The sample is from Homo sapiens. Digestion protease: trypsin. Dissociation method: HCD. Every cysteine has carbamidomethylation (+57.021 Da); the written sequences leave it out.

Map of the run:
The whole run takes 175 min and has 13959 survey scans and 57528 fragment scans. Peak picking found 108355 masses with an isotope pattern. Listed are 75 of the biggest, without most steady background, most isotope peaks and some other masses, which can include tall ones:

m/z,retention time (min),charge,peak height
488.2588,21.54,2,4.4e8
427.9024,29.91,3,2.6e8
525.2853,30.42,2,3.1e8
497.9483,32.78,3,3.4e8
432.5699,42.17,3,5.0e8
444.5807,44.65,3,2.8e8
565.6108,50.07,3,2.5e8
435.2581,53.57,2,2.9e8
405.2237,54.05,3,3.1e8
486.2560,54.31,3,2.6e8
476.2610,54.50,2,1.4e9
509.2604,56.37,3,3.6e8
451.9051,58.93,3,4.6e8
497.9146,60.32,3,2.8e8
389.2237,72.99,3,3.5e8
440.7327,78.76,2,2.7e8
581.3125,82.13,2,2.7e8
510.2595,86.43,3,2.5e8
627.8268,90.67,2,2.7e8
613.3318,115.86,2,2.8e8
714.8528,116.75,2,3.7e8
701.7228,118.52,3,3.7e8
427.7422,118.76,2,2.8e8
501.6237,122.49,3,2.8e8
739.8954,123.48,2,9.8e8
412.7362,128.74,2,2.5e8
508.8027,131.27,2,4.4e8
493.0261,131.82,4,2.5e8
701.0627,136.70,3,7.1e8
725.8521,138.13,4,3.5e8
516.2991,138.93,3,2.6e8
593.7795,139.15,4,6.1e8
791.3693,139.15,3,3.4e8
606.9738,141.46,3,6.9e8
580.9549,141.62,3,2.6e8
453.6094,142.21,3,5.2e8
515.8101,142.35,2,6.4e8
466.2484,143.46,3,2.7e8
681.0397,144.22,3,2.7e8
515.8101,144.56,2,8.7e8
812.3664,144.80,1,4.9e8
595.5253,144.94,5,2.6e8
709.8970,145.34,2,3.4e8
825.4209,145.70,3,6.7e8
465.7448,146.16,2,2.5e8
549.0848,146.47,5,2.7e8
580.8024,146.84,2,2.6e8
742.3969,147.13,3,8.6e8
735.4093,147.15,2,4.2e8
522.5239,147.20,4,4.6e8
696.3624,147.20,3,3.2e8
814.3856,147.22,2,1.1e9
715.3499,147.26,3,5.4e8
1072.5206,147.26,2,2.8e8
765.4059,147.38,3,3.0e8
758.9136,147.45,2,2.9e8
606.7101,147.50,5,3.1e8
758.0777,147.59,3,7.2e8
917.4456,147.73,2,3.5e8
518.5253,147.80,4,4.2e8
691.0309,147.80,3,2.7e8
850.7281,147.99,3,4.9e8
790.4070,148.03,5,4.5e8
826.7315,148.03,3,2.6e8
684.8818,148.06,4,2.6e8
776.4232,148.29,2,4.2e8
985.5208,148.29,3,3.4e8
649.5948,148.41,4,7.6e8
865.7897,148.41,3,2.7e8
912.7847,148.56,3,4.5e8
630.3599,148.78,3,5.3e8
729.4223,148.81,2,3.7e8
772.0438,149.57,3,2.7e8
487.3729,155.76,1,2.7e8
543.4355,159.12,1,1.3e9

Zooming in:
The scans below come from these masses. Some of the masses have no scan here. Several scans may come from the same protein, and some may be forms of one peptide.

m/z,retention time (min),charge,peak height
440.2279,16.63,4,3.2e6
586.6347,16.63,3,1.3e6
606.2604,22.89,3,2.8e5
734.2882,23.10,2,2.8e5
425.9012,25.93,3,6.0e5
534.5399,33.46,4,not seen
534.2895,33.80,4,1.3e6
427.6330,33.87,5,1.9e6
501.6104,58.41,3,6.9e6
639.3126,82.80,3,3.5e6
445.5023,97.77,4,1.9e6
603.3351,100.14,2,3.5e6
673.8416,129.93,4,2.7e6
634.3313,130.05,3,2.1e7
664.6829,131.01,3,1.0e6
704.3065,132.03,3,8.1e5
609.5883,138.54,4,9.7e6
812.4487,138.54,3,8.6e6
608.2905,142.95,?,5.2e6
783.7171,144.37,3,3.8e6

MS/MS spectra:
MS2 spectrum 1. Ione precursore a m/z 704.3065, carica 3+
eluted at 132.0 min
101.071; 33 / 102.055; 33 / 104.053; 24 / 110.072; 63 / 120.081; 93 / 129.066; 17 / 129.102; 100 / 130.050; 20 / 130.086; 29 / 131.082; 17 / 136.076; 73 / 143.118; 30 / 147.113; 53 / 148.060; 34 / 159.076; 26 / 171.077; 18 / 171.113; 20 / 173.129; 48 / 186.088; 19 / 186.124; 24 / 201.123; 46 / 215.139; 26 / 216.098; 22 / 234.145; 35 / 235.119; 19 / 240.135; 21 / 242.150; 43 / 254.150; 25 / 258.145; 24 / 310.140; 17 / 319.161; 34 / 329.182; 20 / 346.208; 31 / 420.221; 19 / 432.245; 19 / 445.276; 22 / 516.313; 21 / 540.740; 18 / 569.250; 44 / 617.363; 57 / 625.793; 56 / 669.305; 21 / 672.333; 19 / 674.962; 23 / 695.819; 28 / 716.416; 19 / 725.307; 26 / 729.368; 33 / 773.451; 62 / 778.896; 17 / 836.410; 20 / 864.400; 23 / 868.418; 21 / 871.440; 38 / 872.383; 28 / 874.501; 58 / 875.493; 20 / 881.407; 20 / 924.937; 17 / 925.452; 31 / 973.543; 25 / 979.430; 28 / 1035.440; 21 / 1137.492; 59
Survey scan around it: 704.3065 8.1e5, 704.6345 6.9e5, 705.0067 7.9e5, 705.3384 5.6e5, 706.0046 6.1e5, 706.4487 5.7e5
Proposed sequence: QSCITEQTQYFFDNDSK (fairly high, 90%)
From: Voltage-dependent calcium channel subunit alpha-2/delta-1 (CACNA2D1, P54289)
Matched peaks: 147.113 is y1, 234.145 is y2, 725.307 is y6, 872.383 is y7, 1035.440 is y8, 216.098 is b2, 129.102 is y1-H2O, 130.086 is y1-NH3, 101.071 is a1, 102.055 is imm E, 120.081 is imm F, 136.076 is imm Y

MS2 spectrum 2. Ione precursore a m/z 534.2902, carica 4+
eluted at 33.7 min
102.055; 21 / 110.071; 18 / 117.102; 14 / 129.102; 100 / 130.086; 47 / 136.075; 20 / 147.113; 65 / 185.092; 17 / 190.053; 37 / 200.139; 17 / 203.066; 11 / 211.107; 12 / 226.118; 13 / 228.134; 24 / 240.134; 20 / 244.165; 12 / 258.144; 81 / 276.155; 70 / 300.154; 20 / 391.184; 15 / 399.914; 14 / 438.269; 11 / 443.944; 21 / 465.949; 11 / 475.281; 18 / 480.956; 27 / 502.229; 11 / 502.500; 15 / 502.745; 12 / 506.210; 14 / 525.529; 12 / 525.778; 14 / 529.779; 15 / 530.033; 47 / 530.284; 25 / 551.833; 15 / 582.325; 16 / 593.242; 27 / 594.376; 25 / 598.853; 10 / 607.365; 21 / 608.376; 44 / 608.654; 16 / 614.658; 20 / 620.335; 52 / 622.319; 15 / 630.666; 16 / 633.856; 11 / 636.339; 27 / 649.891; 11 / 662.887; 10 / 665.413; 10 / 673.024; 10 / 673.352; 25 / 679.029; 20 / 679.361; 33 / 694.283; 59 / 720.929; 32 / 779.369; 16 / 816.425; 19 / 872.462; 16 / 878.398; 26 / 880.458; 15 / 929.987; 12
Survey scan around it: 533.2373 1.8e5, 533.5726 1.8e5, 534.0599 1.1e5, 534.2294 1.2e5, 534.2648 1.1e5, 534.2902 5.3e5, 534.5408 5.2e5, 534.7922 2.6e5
Proposed sequence: VQVHTRRPKLPQTSDDEK (high, 99%)
From: SRA stem-loop-interacting RNA-binding protein, mitochondrial (SLIRP, Q9GZT3)
Matched peaks: 147.113 is y1, 276.155 is y2, 391.184 is y3, 506.210 is y4, 593.242 is y5, 694.283 is y6, 636.339 is y16+++, 679.029 is y17+++, 228.134 is b2, 551.833 is b9++, 608.376 is b10++, 438.269 is b11+++, 720.929 is b12++, 480.956 is b12+++, 929.987 is b16++, 620.335 is b16+++, 129.102 is y1-H2O, 130.086 is y1-NH3, 258.144 is y2-H2O, 211.107 is b2-NH3, 200.139 is a2, 530.033 is parent-NH3++++, 203.066 is internal SD, 226.118 is internal PQ, 102.055 is imm E, 110.071 is imm H, 530.284 is parent-NH3++++ M+1, 679.361 is y17+++ M+1

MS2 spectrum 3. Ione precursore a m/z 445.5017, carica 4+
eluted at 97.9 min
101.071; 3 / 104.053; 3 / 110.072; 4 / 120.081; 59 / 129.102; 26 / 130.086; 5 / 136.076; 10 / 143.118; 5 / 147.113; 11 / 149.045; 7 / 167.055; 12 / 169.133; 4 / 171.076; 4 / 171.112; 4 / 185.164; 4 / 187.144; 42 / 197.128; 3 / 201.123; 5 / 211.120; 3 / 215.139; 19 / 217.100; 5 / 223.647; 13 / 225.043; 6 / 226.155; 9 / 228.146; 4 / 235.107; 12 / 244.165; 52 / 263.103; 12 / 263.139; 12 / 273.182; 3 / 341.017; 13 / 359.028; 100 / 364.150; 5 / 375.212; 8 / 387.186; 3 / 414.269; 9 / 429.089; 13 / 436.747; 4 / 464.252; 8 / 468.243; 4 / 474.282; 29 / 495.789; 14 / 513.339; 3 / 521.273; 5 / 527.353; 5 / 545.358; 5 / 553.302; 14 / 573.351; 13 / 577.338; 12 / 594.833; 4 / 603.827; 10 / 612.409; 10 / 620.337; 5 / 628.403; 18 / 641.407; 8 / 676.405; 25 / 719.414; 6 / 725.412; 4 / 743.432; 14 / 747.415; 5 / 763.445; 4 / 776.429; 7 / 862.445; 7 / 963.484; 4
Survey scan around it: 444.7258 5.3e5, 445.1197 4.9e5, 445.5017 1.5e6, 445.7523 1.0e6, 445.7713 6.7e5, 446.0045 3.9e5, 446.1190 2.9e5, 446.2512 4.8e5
Proposed sequence: ARFVVTDGGITRVYPK (high, 99%)
From: Voltage-dependent calcium channel subunit alpha-2/delta-1 (CACNA2D1, P54289)
Matched peaks: 147.113 is y1, 244.165 is y2, 763.445 is y6, 495.789 is y9++, 553.302 is y10++, 603.827 is y11++, 776.429 is y14++, 228.146 is b2, 375.212 is b3, 474.282 is b4, 573.351 is b5, 129.102 is y1-H2O, 130.086 is y1-NH3, 226.155 is y2-H2O, 211.120 is b2-NH3, 545.358 is a5, 120.081 is imm F, 136.076 is imm Y

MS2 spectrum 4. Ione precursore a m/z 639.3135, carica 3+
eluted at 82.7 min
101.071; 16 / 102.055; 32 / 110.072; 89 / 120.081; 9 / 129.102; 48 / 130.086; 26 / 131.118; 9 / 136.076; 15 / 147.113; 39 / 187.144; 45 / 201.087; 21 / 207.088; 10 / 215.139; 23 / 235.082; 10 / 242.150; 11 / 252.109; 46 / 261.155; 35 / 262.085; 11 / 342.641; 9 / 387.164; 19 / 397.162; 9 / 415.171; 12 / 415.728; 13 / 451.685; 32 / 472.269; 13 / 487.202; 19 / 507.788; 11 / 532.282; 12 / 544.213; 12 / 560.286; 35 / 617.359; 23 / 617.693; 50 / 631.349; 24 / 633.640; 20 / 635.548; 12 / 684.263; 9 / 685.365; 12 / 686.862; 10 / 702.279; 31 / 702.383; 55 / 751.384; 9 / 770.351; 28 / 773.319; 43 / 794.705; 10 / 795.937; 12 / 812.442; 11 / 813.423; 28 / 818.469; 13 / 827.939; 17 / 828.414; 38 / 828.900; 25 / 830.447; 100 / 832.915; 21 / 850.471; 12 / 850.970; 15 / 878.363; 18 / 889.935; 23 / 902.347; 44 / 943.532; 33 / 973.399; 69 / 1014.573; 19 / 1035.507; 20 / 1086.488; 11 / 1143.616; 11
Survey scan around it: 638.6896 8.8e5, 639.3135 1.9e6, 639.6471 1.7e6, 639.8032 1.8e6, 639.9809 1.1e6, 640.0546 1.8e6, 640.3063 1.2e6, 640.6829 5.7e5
Proposed sequence: HNYESAAEAIQAVRDNK (high, 99%)
From: Glutamate receptor ionotropic, NMDA 1 (GRIN1, Q05586)
Matched peaks: 147.113 is y1, 261.155 is y2, 532.282 is y4, 631.349 is y5, 702.383 is y6, 830.447 is y7, 415.728 is y7++, 943.532 is y8, 472.269 is y8++, 1014.573 is y9, 507.788 is y9++, 1143.616 is y10, 686.862 is y13++, 751.384 is y14++, 832.915 is y15++, 889.935 is y16++, 252.109 is b2, 415.171 is b3, 544.213 is b4, 702.279 is b6, 773.319 is b7, 387.164 is b7++, 451.685 is b8++, 973.399 is b9, 487.202 is b9++, 1086.488 is b10, 129.102 is y1-H2O, 130.086 is y1-NH3, 685.365 is y6-NH3, 812.442 is y7-H2O, 813.423 is y7-NH3, 235.082 is b2-NH3, 397.162 is b3-H2O, 342.641 is b6-H2O++, 633.640 is parent-NH3+++, 201.087 is internal AE, 242.150 is internal IQ, 101.071 is imm Q, 102.055 is imm E, 110.072 is imm H, 136.076 is imm Y

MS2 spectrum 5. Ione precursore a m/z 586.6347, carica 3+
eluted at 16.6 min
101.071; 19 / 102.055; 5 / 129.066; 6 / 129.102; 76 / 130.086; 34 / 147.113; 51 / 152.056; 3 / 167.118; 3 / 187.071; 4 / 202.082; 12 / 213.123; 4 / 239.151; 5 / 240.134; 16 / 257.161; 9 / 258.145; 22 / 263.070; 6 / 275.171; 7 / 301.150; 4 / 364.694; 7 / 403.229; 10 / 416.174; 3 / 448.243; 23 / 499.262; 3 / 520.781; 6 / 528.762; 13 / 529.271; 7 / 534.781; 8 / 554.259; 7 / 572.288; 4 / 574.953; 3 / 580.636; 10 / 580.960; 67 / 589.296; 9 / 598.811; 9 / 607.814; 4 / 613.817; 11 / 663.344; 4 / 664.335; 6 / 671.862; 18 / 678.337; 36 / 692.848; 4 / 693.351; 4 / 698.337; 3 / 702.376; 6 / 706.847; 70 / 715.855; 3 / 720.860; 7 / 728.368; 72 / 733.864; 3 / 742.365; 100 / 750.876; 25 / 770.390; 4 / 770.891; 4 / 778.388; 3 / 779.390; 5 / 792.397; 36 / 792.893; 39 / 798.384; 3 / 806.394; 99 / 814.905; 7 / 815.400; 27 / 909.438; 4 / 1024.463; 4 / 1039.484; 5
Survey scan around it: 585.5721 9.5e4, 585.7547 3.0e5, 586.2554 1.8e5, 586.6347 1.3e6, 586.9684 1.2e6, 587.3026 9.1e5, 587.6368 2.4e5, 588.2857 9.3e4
Proposed sequence: SNVDRRQAEIGEGAQK (high, 99%)
From: a variant or close relative of MAP kinase-activating death domain protein (MADD, Q8WXG6)
Matched peaks: 147.113 is y1, 275.171 is y2, 403.229 is y4, 589.296 is y6, 702.376 is y7, 671.862 is y12++, 202.082 is b2, 301.150 is b3, 416.174 is b4, 364.694 is b6++, 528.762 is b9++, 613.817 is b11++, 678.337 is b12++, 706.847 is b13++, 742.365 is b14++, 806.394 is b15++, 129.102 is y1-H2O, 130.086 is y1-NH3, 257.161 is y2-H2O, 258.145 is y2-NH3, 663.344 is y12-NH3++, 720.860 is y13-NH3++, 770.390 is y14-NH3++, 1039.484 is b9-NH3, 698.337 is b13-NH3++, 580.636 is parent-H2O+++, 580.960 is parent-NH3+++, 129.066 is internal GA, 187.071 is internal GE, 101.071 is imm Q, 102.055 is imm E, 770.891 is y14-NH3++ M+1

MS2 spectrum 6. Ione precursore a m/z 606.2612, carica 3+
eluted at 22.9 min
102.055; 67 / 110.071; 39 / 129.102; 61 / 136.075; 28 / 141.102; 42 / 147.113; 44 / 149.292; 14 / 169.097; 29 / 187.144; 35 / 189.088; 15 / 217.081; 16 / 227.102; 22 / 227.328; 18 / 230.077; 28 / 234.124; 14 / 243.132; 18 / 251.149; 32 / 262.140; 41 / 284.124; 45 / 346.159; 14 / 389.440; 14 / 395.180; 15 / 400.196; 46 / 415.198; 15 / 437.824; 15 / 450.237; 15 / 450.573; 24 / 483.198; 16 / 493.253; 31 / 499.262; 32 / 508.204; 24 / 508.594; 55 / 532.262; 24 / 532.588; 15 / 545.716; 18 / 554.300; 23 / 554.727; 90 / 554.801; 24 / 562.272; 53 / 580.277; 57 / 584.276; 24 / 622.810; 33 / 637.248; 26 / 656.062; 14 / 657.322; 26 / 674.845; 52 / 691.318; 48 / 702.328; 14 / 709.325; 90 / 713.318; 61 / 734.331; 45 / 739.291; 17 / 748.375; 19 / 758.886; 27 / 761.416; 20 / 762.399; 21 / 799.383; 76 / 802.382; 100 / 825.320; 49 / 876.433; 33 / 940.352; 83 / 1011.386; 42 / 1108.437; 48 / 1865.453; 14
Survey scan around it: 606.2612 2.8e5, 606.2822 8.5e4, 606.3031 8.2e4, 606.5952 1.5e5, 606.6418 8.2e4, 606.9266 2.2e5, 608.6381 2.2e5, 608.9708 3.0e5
Proposed sequence: IHGANSEPADSTEMDDK (high, 99%)
From: MAP kinase-activating death domain protein (MADD, Q8WXG6)
Matched peaks: 147.113 is y1, 262.140 is y2, 189.088 is y3++, 508.204 is y4, 637.248 is y5, 825.320 is y7, 940.352 is y8, 1011.386 is y9, 1108.437 is y10, 554.727 is y10++, 251.149 is b2, 493.253 is b5, 580.277 is b6, 709.325 is b7, 129.102 is y1-H2O, 545.716 is y10-H2O++, 562.272 is b6-H2O, 691.318 is b7-H2O, 346.159 is b7-H2O++, 395.180 is b8-NH3++, 284.124 is internal PAD, 102.055 is imm E, 110.071 is imm H

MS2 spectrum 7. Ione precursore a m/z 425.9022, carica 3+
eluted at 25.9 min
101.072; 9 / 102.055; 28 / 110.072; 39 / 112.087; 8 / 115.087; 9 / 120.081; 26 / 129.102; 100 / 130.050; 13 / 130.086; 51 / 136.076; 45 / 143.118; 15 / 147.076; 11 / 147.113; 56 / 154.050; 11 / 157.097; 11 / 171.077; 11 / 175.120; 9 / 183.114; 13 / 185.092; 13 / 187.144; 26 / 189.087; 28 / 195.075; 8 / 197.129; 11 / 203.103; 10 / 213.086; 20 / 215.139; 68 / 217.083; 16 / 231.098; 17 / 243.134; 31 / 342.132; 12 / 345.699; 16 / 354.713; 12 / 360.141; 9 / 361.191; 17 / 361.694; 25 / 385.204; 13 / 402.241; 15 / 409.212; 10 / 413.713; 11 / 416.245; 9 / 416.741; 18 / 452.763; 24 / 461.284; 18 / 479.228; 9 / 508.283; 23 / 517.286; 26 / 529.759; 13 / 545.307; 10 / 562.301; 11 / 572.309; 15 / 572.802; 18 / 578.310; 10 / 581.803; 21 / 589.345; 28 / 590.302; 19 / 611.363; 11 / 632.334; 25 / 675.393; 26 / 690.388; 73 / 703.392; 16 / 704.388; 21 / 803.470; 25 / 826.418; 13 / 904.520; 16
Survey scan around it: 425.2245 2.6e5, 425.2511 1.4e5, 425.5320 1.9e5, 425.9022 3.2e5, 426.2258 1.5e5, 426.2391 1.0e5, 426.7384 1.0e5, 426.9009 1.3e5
Proposed sequence: LEETITQARSK (high, 99%)
From: a variant or close relative of Voltage-dependent calcium channel subunit alpha-2/delta-1 (CACNA2D1, P54289)
Matched peaks: 147.113 is y1, 461.284 is y4, 589.345 is y5, 690.388 is y6, 345.699 is y6++, 803.470 is y7, 402.241 is y7++, 904.520 is y8, 452.763 is y8++, 517.286 is y9++, 581.803 is y10++, 243.134 is b2, 129.102 is y1-H2O, 130.086 is y1-NH3, 572.309 is y5-NH3, 508.283 is y9-H2O++, 572.802 is y10-H2O++, 215.139 is a2, 342.132 is internal EET-H2O, 360.141 is internal EET, 101.072 is imm Q, 102.055 is imm E, 112.087 is imm R-NH3

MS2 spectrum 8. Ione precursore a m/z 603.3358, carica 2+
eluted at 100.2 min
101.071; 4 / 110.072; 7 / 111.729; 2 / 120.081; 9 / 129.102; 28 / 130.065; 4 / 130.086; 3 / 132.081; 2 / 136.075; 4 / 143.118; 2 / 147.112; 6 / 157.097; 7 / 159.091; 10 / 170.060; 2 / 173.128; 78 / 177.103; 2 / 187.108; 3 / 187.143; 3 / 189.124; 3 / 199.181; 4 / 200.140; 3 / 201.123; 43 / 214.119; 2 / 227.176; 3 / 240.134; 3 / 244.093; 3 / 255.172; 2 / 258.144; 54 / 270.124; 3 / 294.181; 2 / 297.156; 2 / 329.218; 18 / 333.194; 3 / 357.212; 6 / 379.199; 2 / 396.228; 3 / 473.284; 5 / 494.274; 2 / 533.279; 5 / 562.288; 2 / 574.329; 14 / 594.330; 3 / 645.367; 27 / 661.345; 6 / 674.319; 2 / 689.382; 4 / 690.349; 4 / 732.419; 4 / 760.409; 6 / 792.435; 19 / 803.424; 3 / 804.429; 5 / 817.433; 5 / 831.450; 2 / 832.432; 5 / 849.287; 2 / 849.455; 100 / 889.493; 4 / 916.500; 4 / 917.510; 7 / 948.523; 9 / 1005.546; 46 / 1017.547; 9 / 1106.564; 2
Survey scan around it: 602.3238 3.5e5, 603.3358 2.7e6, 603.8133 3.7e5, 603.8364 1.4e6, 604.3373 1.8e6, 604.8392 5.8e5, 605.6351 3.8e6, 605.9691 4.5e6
Proposed sequence: SLGVGFATRQVA (high, 99%)
From: Fatty acid-binding protein, heart (FABP3, P05413)
Matched peaks: 189.124 is y2, 473.284 is y4, 574.329 is y5, 645.367 is y6, 792.435 is y7, 849.455 is y8, 948.523 is y9, 1005.546 is y10, 201.123 is b2, 258.144 is b3, 357.212 is b4, 889.493 is b9, 1017.547 is b10, 831.450 is y8-H2O, 832.432 is y8-NH3, 494.274 is y10-H2O++, 240.134 is b3-H2O, 173.128 is a2, 329.218 is a4, 594.330 is parent-H2O++, 129.102 is internal GV-CO, 157.097 is internal GV, 214.119 is internal GVG, 101.071 is imm Q, 120.081 is imm F

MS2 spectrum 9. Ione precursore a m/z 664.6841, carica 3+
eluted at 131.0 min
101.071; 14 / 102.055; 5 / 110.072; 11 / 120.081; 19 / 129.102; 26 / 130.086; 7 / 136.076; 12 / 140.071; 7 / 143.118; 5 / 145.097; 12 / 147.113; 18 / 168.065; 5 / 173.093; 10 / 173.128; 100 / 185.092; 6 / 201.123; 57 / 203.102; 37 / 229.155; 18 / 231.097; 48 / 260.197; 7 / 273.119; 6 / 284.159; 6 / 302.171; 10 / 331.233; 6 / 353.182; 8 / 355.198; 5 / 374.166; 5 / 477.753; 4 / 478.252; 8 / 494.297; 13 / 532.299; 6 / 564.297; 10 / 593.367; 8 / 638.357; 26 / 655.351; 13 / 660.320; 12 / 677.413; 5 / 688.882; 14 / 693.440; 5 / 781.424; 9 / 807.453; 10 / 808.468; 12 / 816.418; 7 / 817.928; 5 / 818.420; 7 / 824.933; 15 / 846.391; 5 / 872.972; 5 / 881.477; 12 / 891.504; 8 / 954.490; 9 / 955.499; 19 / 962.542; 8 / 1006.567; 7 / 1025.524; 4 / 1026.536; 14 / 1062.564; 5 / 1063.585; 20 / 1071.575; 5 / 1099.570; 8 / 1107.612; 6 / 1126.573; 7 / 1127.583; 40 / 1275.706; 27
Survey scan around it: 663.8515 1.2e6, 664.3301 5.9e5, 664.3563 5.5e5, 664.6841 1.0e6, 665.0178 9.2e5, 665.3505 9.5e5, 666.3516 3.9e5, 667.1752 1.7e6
Proposed sequence: TELSGQTPATSELNFLRK (high, 98%)
From: FERM domain-containing protein 5 (FRMD5, Q7Z6J6)
Matched peaks: 147.113 is y1, 677.413 is y5, 1006.567 is y8, 1107.612 is y9, 1275.706 is y11, 638.357 is y11++, 688.882 is y12++, 781.424 is y14++, 824.933 is y15++, 881.477 is y16++, 231.097 is b2, 129.102 is y1-H2O, 130.086 is y1-NH3, 816.418 is y15-NH3++, 872.972 is y16-NH3++, 203.102 is a2, 273.119 is internal SGQ, 374.166 is internal SGQT, 101.071 is imm Q, 102.055 is imm E, 120.081 is imm F
Probably mixed in: TVTAM(+15.99)DVVYALK, charge 2, m/z 663.85; its peaks: 201.123 is b2, 260.197 is y2, 302.171 is b3, 331.233 is y3, 494.297 is y4, 593.367 is y5, 954.490 is y8, 1126.573 is y10

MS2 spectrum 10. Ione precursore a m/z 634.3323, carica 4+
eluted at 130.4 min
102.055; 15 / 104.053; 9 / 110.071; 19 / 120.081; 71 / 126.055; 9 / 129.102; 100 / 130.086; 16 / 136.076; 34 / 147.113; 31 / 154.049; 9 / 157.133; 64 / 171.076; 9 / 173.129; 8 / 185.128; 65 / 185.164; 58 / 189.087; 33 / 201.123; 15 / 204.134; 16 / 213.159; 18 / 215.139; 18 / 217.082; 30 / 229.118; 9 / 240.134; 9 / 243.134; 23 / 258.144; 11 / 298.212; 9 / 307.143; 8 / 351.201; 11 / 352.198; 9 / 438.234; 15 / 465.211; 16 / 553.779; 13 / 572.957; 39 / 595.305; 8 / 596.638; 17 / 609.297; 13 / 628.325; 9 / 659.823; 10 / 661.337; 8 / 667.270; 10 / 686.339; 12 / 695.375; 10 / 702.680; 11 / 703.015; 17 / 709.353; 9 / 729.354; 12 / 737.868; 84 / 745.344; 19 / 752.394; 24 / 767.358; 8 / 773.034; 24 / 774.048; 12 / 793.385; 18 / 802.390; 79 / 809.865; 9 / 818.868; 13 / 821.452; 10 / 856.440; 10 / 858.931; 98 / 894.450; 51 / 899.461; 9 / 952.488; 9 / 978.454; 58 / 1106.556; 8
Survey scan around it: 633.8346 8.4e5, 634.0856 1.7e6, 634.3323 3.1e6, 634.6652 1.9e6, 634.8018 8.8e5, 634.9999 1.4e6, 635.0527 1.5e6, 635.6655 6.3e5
Proposed sequence: IVTIHQEPFVYVKPTLSDGTCK selected as M+2 (fairly high, 85%)
From: Glutamate receptor ionotropic, NMDA 1 (GRIN1, Q05586)
Matched peaks: 147.113 is y1, 307.143 is y2, 465.211 is y4, 667.270 is y6, 978.454 is y9, 1106.556 is y10, 553.779 is y10++, 856.440 is y15++, 702.680 is y18+++, 213.159 is b2, 821.452 is b7, 129.102 is y1-H2O, 130.086 is y1-NH3, 185.164 is a2, 352.198 is internal TIH, 102.055 is imm E, 110.071 is imm H, 120.081 is imm F, 136.076 is imm Y, 703.015 is y18+++ M+1

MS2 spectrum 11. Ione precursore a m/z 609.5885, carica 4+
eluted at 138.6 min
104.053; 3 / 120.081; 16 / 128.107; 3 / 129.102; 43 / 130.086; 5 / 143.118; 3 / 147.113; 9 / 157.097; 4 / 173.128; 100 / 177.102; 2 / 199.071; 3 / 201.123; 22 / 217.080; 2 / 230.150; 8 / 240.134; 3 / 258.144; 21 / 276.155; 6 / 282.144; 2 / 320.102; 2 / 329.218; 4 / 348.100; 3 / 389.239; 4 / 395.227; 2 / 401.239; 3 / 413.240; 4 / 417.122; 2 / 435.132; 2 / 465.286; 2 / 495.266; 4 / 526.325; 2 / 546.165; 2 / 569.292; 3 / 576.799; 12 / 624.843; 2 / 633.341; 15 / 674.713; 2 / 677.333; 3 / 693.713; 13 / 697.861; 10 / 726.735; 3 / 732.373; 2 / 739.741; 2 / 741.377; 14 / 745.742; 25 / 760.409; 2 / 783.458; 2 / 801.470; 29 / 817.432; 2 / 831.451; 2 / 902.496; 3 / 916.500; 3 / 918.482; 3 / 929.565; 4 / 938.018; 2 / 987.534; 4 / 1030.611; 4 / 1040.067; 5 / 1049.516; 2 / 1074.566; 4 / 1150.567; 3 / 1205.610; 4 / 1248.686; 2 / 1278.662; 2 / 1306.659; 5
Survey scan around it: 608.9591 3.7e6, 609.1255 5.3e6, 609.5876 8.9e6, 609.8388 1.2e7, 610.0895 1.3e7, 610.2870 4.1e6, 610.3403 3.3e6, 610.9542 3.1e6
Proposed sequence: SLGVGFATRQVASMTKPTTIIEK (high, 99%)
From: Fatty acid-binding protein, heart (FABP3, P05413)
Matched peaks: 147.113 is y1, 276.155 is y2, 389.239 is y3, 801.470 is y7, 401.239 is y7++, 929.565 is y8, 465.286 is y8++, 1030.611 is y9, 1248.686 is y11, 624.843 is y11++, 902.496 is y16++, 938.018 is y17++, 1040.067 is y19++, 693.713 is y19+++, 726.735 is y20+++, 745.742 is y21+++, 201.123 is b2, 258.144 is b3, 129.102 is y1-H2O, 130.086 is y1-NH3, 783.458 is y7-H2O, 240.134 is b3-H2O, 173.128 is a2, 230.150 is a3, 157.097 is internal GV, 413.240 is internal PTTI, 526.325 is internal PTTII, 104.053 is imm M, 120.081 is imm F

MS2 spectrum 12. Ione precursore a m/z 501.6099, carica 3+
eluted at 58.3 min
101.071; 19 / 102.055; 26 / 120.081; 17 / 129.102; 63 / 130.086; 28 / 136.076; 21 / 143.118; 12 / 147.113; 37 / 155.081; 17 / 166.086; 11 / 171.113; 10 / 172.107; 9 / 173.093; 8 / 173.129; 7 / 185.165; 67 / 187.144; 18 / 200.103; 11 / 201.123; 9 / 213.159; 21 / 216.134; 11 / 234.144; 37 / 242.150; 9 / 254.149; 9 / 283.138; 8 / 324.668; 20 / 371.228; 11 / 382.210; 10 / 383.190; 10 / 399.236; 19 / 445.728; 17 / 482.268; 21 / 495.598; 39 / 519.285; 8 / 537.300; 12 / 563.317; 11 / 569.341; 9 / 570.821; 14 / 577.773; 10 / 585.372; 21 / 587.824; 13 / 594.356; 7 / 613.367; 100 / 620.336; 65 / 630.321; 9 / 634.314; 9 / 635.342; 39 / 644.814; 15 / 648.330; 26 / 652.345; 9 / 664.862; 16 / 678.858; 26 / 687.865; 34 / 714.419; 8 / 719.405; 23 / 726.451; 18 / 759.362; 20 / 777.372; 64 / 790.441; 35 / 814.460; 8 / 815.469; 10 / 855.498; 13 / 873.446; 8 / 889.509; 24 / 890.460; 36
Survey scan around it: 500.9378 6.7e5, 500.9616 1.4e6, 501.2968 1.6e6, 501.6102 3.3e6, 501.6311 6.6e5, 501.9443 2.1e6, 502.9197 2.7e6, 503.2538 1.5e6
Proposed sequence: RLETLLEERESK (high, 99%)
From: Glutamate receptor ionotropic, NMDA 1 (GRIN1, Q05586)
Matched peaks: 147.113 is y1, 234.144 is y2, 519.285 is y4, 648.330 is y5, 324.668 is y5++, 777.372 is y6, 890.460 is y7, 445.728 is y7++, 399.236 is b3, 613.367 is b5, 726.451 is b6, 855.498 is b7, 570.821 is b9++, 635.342 is b10++, 678.858 is b11++, 129.102 is y1-H2O, 130.086 is y1-NH3, 216.134 is y2-H2O, 173.093 is y3-H2O++, 630.321 is y5-H2O, 759.362 is y6-H2O, 664.862 is y11-H2O++, 382.210 is b3-NH3, 482.268 is b4-H2O, 585.372 is a5, 102.055 is imm E
Probably mixed in: VLQATVVAVGSGSKGK, charge 3, m/z 500.96; its peaks: 213.159 is b2, 563.317 is y6, 620.336 is y7, 719.405 is y8, 790.441 is y9, 889.509 is y10

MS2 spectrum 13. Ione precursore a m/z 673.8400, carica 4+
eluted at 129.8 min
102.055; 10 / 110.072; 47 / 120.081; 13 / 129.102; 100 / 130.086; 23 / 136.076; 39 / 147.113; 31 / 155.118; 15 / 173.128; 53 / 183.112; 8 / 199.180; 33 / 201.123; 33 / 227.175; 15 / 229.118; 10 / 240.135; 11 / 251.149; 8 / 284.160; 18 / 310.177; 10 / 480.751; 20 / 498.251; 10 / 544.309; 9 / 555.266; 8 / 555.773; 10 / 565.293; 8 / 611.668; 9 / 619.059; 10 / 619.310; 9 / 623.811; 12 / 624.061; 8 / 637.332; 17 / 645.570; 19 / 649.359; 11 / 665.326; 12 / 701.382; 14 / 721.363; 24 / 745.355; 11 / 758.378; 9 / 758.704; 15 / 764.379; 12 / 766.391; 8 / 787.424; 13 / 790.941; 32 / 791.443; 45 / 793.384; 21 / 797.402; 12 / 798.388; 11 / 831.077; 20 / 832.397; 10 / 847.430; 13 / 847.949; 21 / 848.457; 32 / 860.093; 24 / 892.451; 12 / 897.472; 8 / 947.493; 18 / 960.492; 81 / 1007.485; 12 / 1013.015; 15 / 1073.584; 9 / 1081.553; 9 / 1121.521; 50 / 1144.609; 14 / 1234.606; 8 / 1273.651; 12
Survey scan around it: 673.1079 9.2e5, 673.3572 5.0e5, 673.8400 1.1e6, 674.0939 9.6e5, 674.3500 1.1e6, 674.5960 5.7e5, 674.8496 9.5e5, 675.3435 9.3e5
Proposed sequence: LSTVEHMTVYEKEAIPSRFYYK selected as M+1 (high, 99%)
From: Glycerophosphocholine cholinephosphodiesterase ENPP6 (ENPP6, Q6UWR7)
Matched peaks: 147.113 is y1, 310.177 is y2, 960.492 is y7, 480.751 is y7++, 1073.584 is y8, 1144.609 is y9, 1273.651 is y10, 637.332 is y10++, 701.382 is y11++, 847.430 is y13++, 565.293 is y13+++, 947.493 is y15++, 1013.015 is y16++, 1081.553 is y17++, 721.363 is y17+++, 764.379 is y18+++, 797.402 is y19+++, 831.077 is y20+++, 860.093 is y21+++, 201.123 is b2, 798.388 is b7, 129.102 is y1-H2O, 130.086 is y1-NH3, 183.112 is b2-H2O, 284.160 is b3-H2O, 173.128 is a2, 229.118 is internal VE, 102.055 is imm E, 110.072 is imm H, 120.081 is imm F, 136.076 is imm Y

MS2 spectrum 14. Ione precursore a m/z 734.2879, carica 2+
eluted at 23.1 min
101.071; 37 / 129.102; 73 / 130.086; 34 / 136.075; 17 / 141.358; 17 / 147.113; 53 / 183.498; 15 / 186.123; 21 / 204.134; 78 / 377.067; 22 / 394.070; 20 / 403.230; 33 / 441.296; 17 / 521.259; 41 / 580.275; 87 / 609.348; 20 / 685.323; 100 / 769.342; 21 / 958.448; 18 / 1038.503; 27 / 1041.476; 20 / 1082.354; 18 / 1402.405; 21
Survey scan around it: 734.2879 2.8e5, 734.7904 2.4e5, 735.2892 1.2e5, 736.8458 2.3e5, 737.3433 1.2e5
Proposed sequence: no reliable match

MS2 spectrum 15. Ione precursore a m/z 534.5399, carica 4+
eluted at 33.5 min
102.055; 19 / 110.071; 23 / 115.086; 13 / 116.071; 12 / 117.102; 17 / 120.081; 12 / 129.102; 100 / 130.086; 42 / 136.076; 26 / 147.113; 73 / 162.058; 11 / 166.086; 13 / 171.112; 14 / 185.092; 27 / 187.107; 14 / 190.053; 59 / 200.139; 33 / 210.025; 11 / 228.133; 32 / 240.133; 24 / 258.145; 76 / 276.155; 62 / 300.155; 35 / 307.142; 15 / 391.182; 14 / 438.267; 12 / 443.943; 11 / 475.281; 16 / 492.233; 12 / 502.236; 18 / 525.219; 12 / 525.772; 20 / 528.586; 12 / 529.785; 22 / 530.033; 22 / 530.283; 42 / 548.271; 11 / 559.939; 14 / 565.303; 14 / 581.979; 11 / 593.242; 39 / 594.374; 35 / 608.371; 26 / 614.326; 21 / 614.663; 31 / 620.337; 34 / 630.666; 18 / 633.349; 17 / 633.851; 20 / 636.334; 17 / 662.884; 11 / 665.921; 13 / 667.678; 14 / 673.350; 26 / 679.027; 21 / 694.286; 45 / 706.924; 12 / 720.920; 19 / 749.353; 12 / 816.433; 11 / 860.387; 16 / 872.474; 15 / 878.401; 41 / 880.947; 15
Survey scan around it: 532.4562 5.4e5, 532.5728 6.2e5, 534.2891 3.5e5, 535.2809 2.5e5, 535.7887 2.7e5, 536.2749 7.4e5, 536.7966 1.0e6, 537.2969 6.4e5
Proposed sequence: VQVHTRRPKLPQTSDDEK selected as M+1 (high, 99%)
From: SRA stem-loop-interacting RNA-binding protein, mitochondrial (SLIRP, Q9GZT3)
Matched peaks: 147.113 is y1, 276.155 is y2, 391.182 is y3, 593.242 is y5, 694.286 is y6, 636.334 is y16+++, 679.027 is y17+++, 228.133 is b2, 565.303 is b5, 608.371 is b10++, 438.267 is b11+++, 720.920 is b12++, 872.474 is b15++, 620.337 is b16+++, 129.102 is y1-H2O, 130.086 is y1-NH3, 258.145 is y2-H2O, 200.139 is a2, 529.785 is parent-H2O++++, 530.033 is parent-NH3++++, 102.055 is imm E, 110.071 is imm H, 530.283 is parent-NH3++++ M+1

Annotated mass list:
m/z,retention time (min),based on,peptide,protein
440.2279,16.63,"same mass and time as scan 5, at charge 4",SNVDRRQAEIGEGAQK,a variant or close relative of MADD
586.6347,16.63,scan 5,SNVDRRQAEIGEGAQK,a variant or close relative of MADD
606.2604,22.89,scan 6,IHGANSEPADSTEMDDK,MADD
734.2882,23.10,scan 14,unknown,-
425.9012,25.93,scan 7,LEETITQARSK,a variant or close relative of CACNA2D1
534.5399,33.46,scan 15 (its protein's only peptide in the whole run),VQVHTRRPKLPQTSDDEK selected as M+1,SLIRP (rests on one peptide)
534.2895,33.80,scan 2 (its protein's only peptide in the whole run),VQVHTRRPKLPQTSDDEK,SLIRP (rests on one peptide)
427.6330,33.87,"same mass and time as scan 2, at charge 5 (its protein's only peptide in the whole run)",VQVHTRRPKLPQTSDDEK,SLIRP (rests on one peptide)
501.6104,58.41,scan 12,RLETLLEERESK,GRIN1
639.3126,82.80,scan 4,HNYESAAEAIQAVRDNK,GRIN1
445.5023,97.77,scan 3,ARFVVTDGGITRVYPK,CACNA2D1
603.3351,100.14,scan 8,SLGVGFATRQVA,FABP3
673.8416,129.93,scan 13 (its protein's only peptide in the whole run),LSTVEHMTVYEKEAIPSRFYYK selected as M+1,ENPP6 (rests on one peptide)
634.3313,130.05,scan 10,IVTIHQEPFVYVKPTLSDGTCK selected as M+2,GRIN1
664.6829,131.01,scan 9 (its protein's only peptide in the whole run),TELSGQTPATSELNFLRK,FRMD5 (rests on one peptide)
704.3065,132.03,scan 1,QSCITEQTQYFFDNDSK,CACNA2D1
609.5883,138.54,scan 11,SLGVGFATRQVASMTKPTTIIEK,FABP3
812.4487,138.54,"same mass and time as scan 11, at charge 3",SLGVGFATRQVASMTKPTTIIEK,FABP3
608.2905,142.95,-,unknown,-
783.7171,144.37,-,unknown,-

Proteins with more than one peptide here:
- Scans 1, 3 and 7: 3 peptides of Voltage-dependent calcium channel subunit alpha-2/delta-1 (CACNA2D1, P54289) or of its close relatives.
- Scans 4, 10 and 12: 3 peptides of Glutamate receptor ionotropic, NMDA 1 (GRIN1, Q05586). These scans cover residues 179-190, 400-421 and 709-725 of its 938 residues.
- Scans 5 and 6: 2 peptides of MAP kinase-activating death domain protein (MADD, Q8WXG6) or of its close relatives.
- Scans 8 and 11: 2 peptides of Fatty acid-binding protein, heart (FABP3, P05413). These scans cover residues 23-45 of its 133 residues.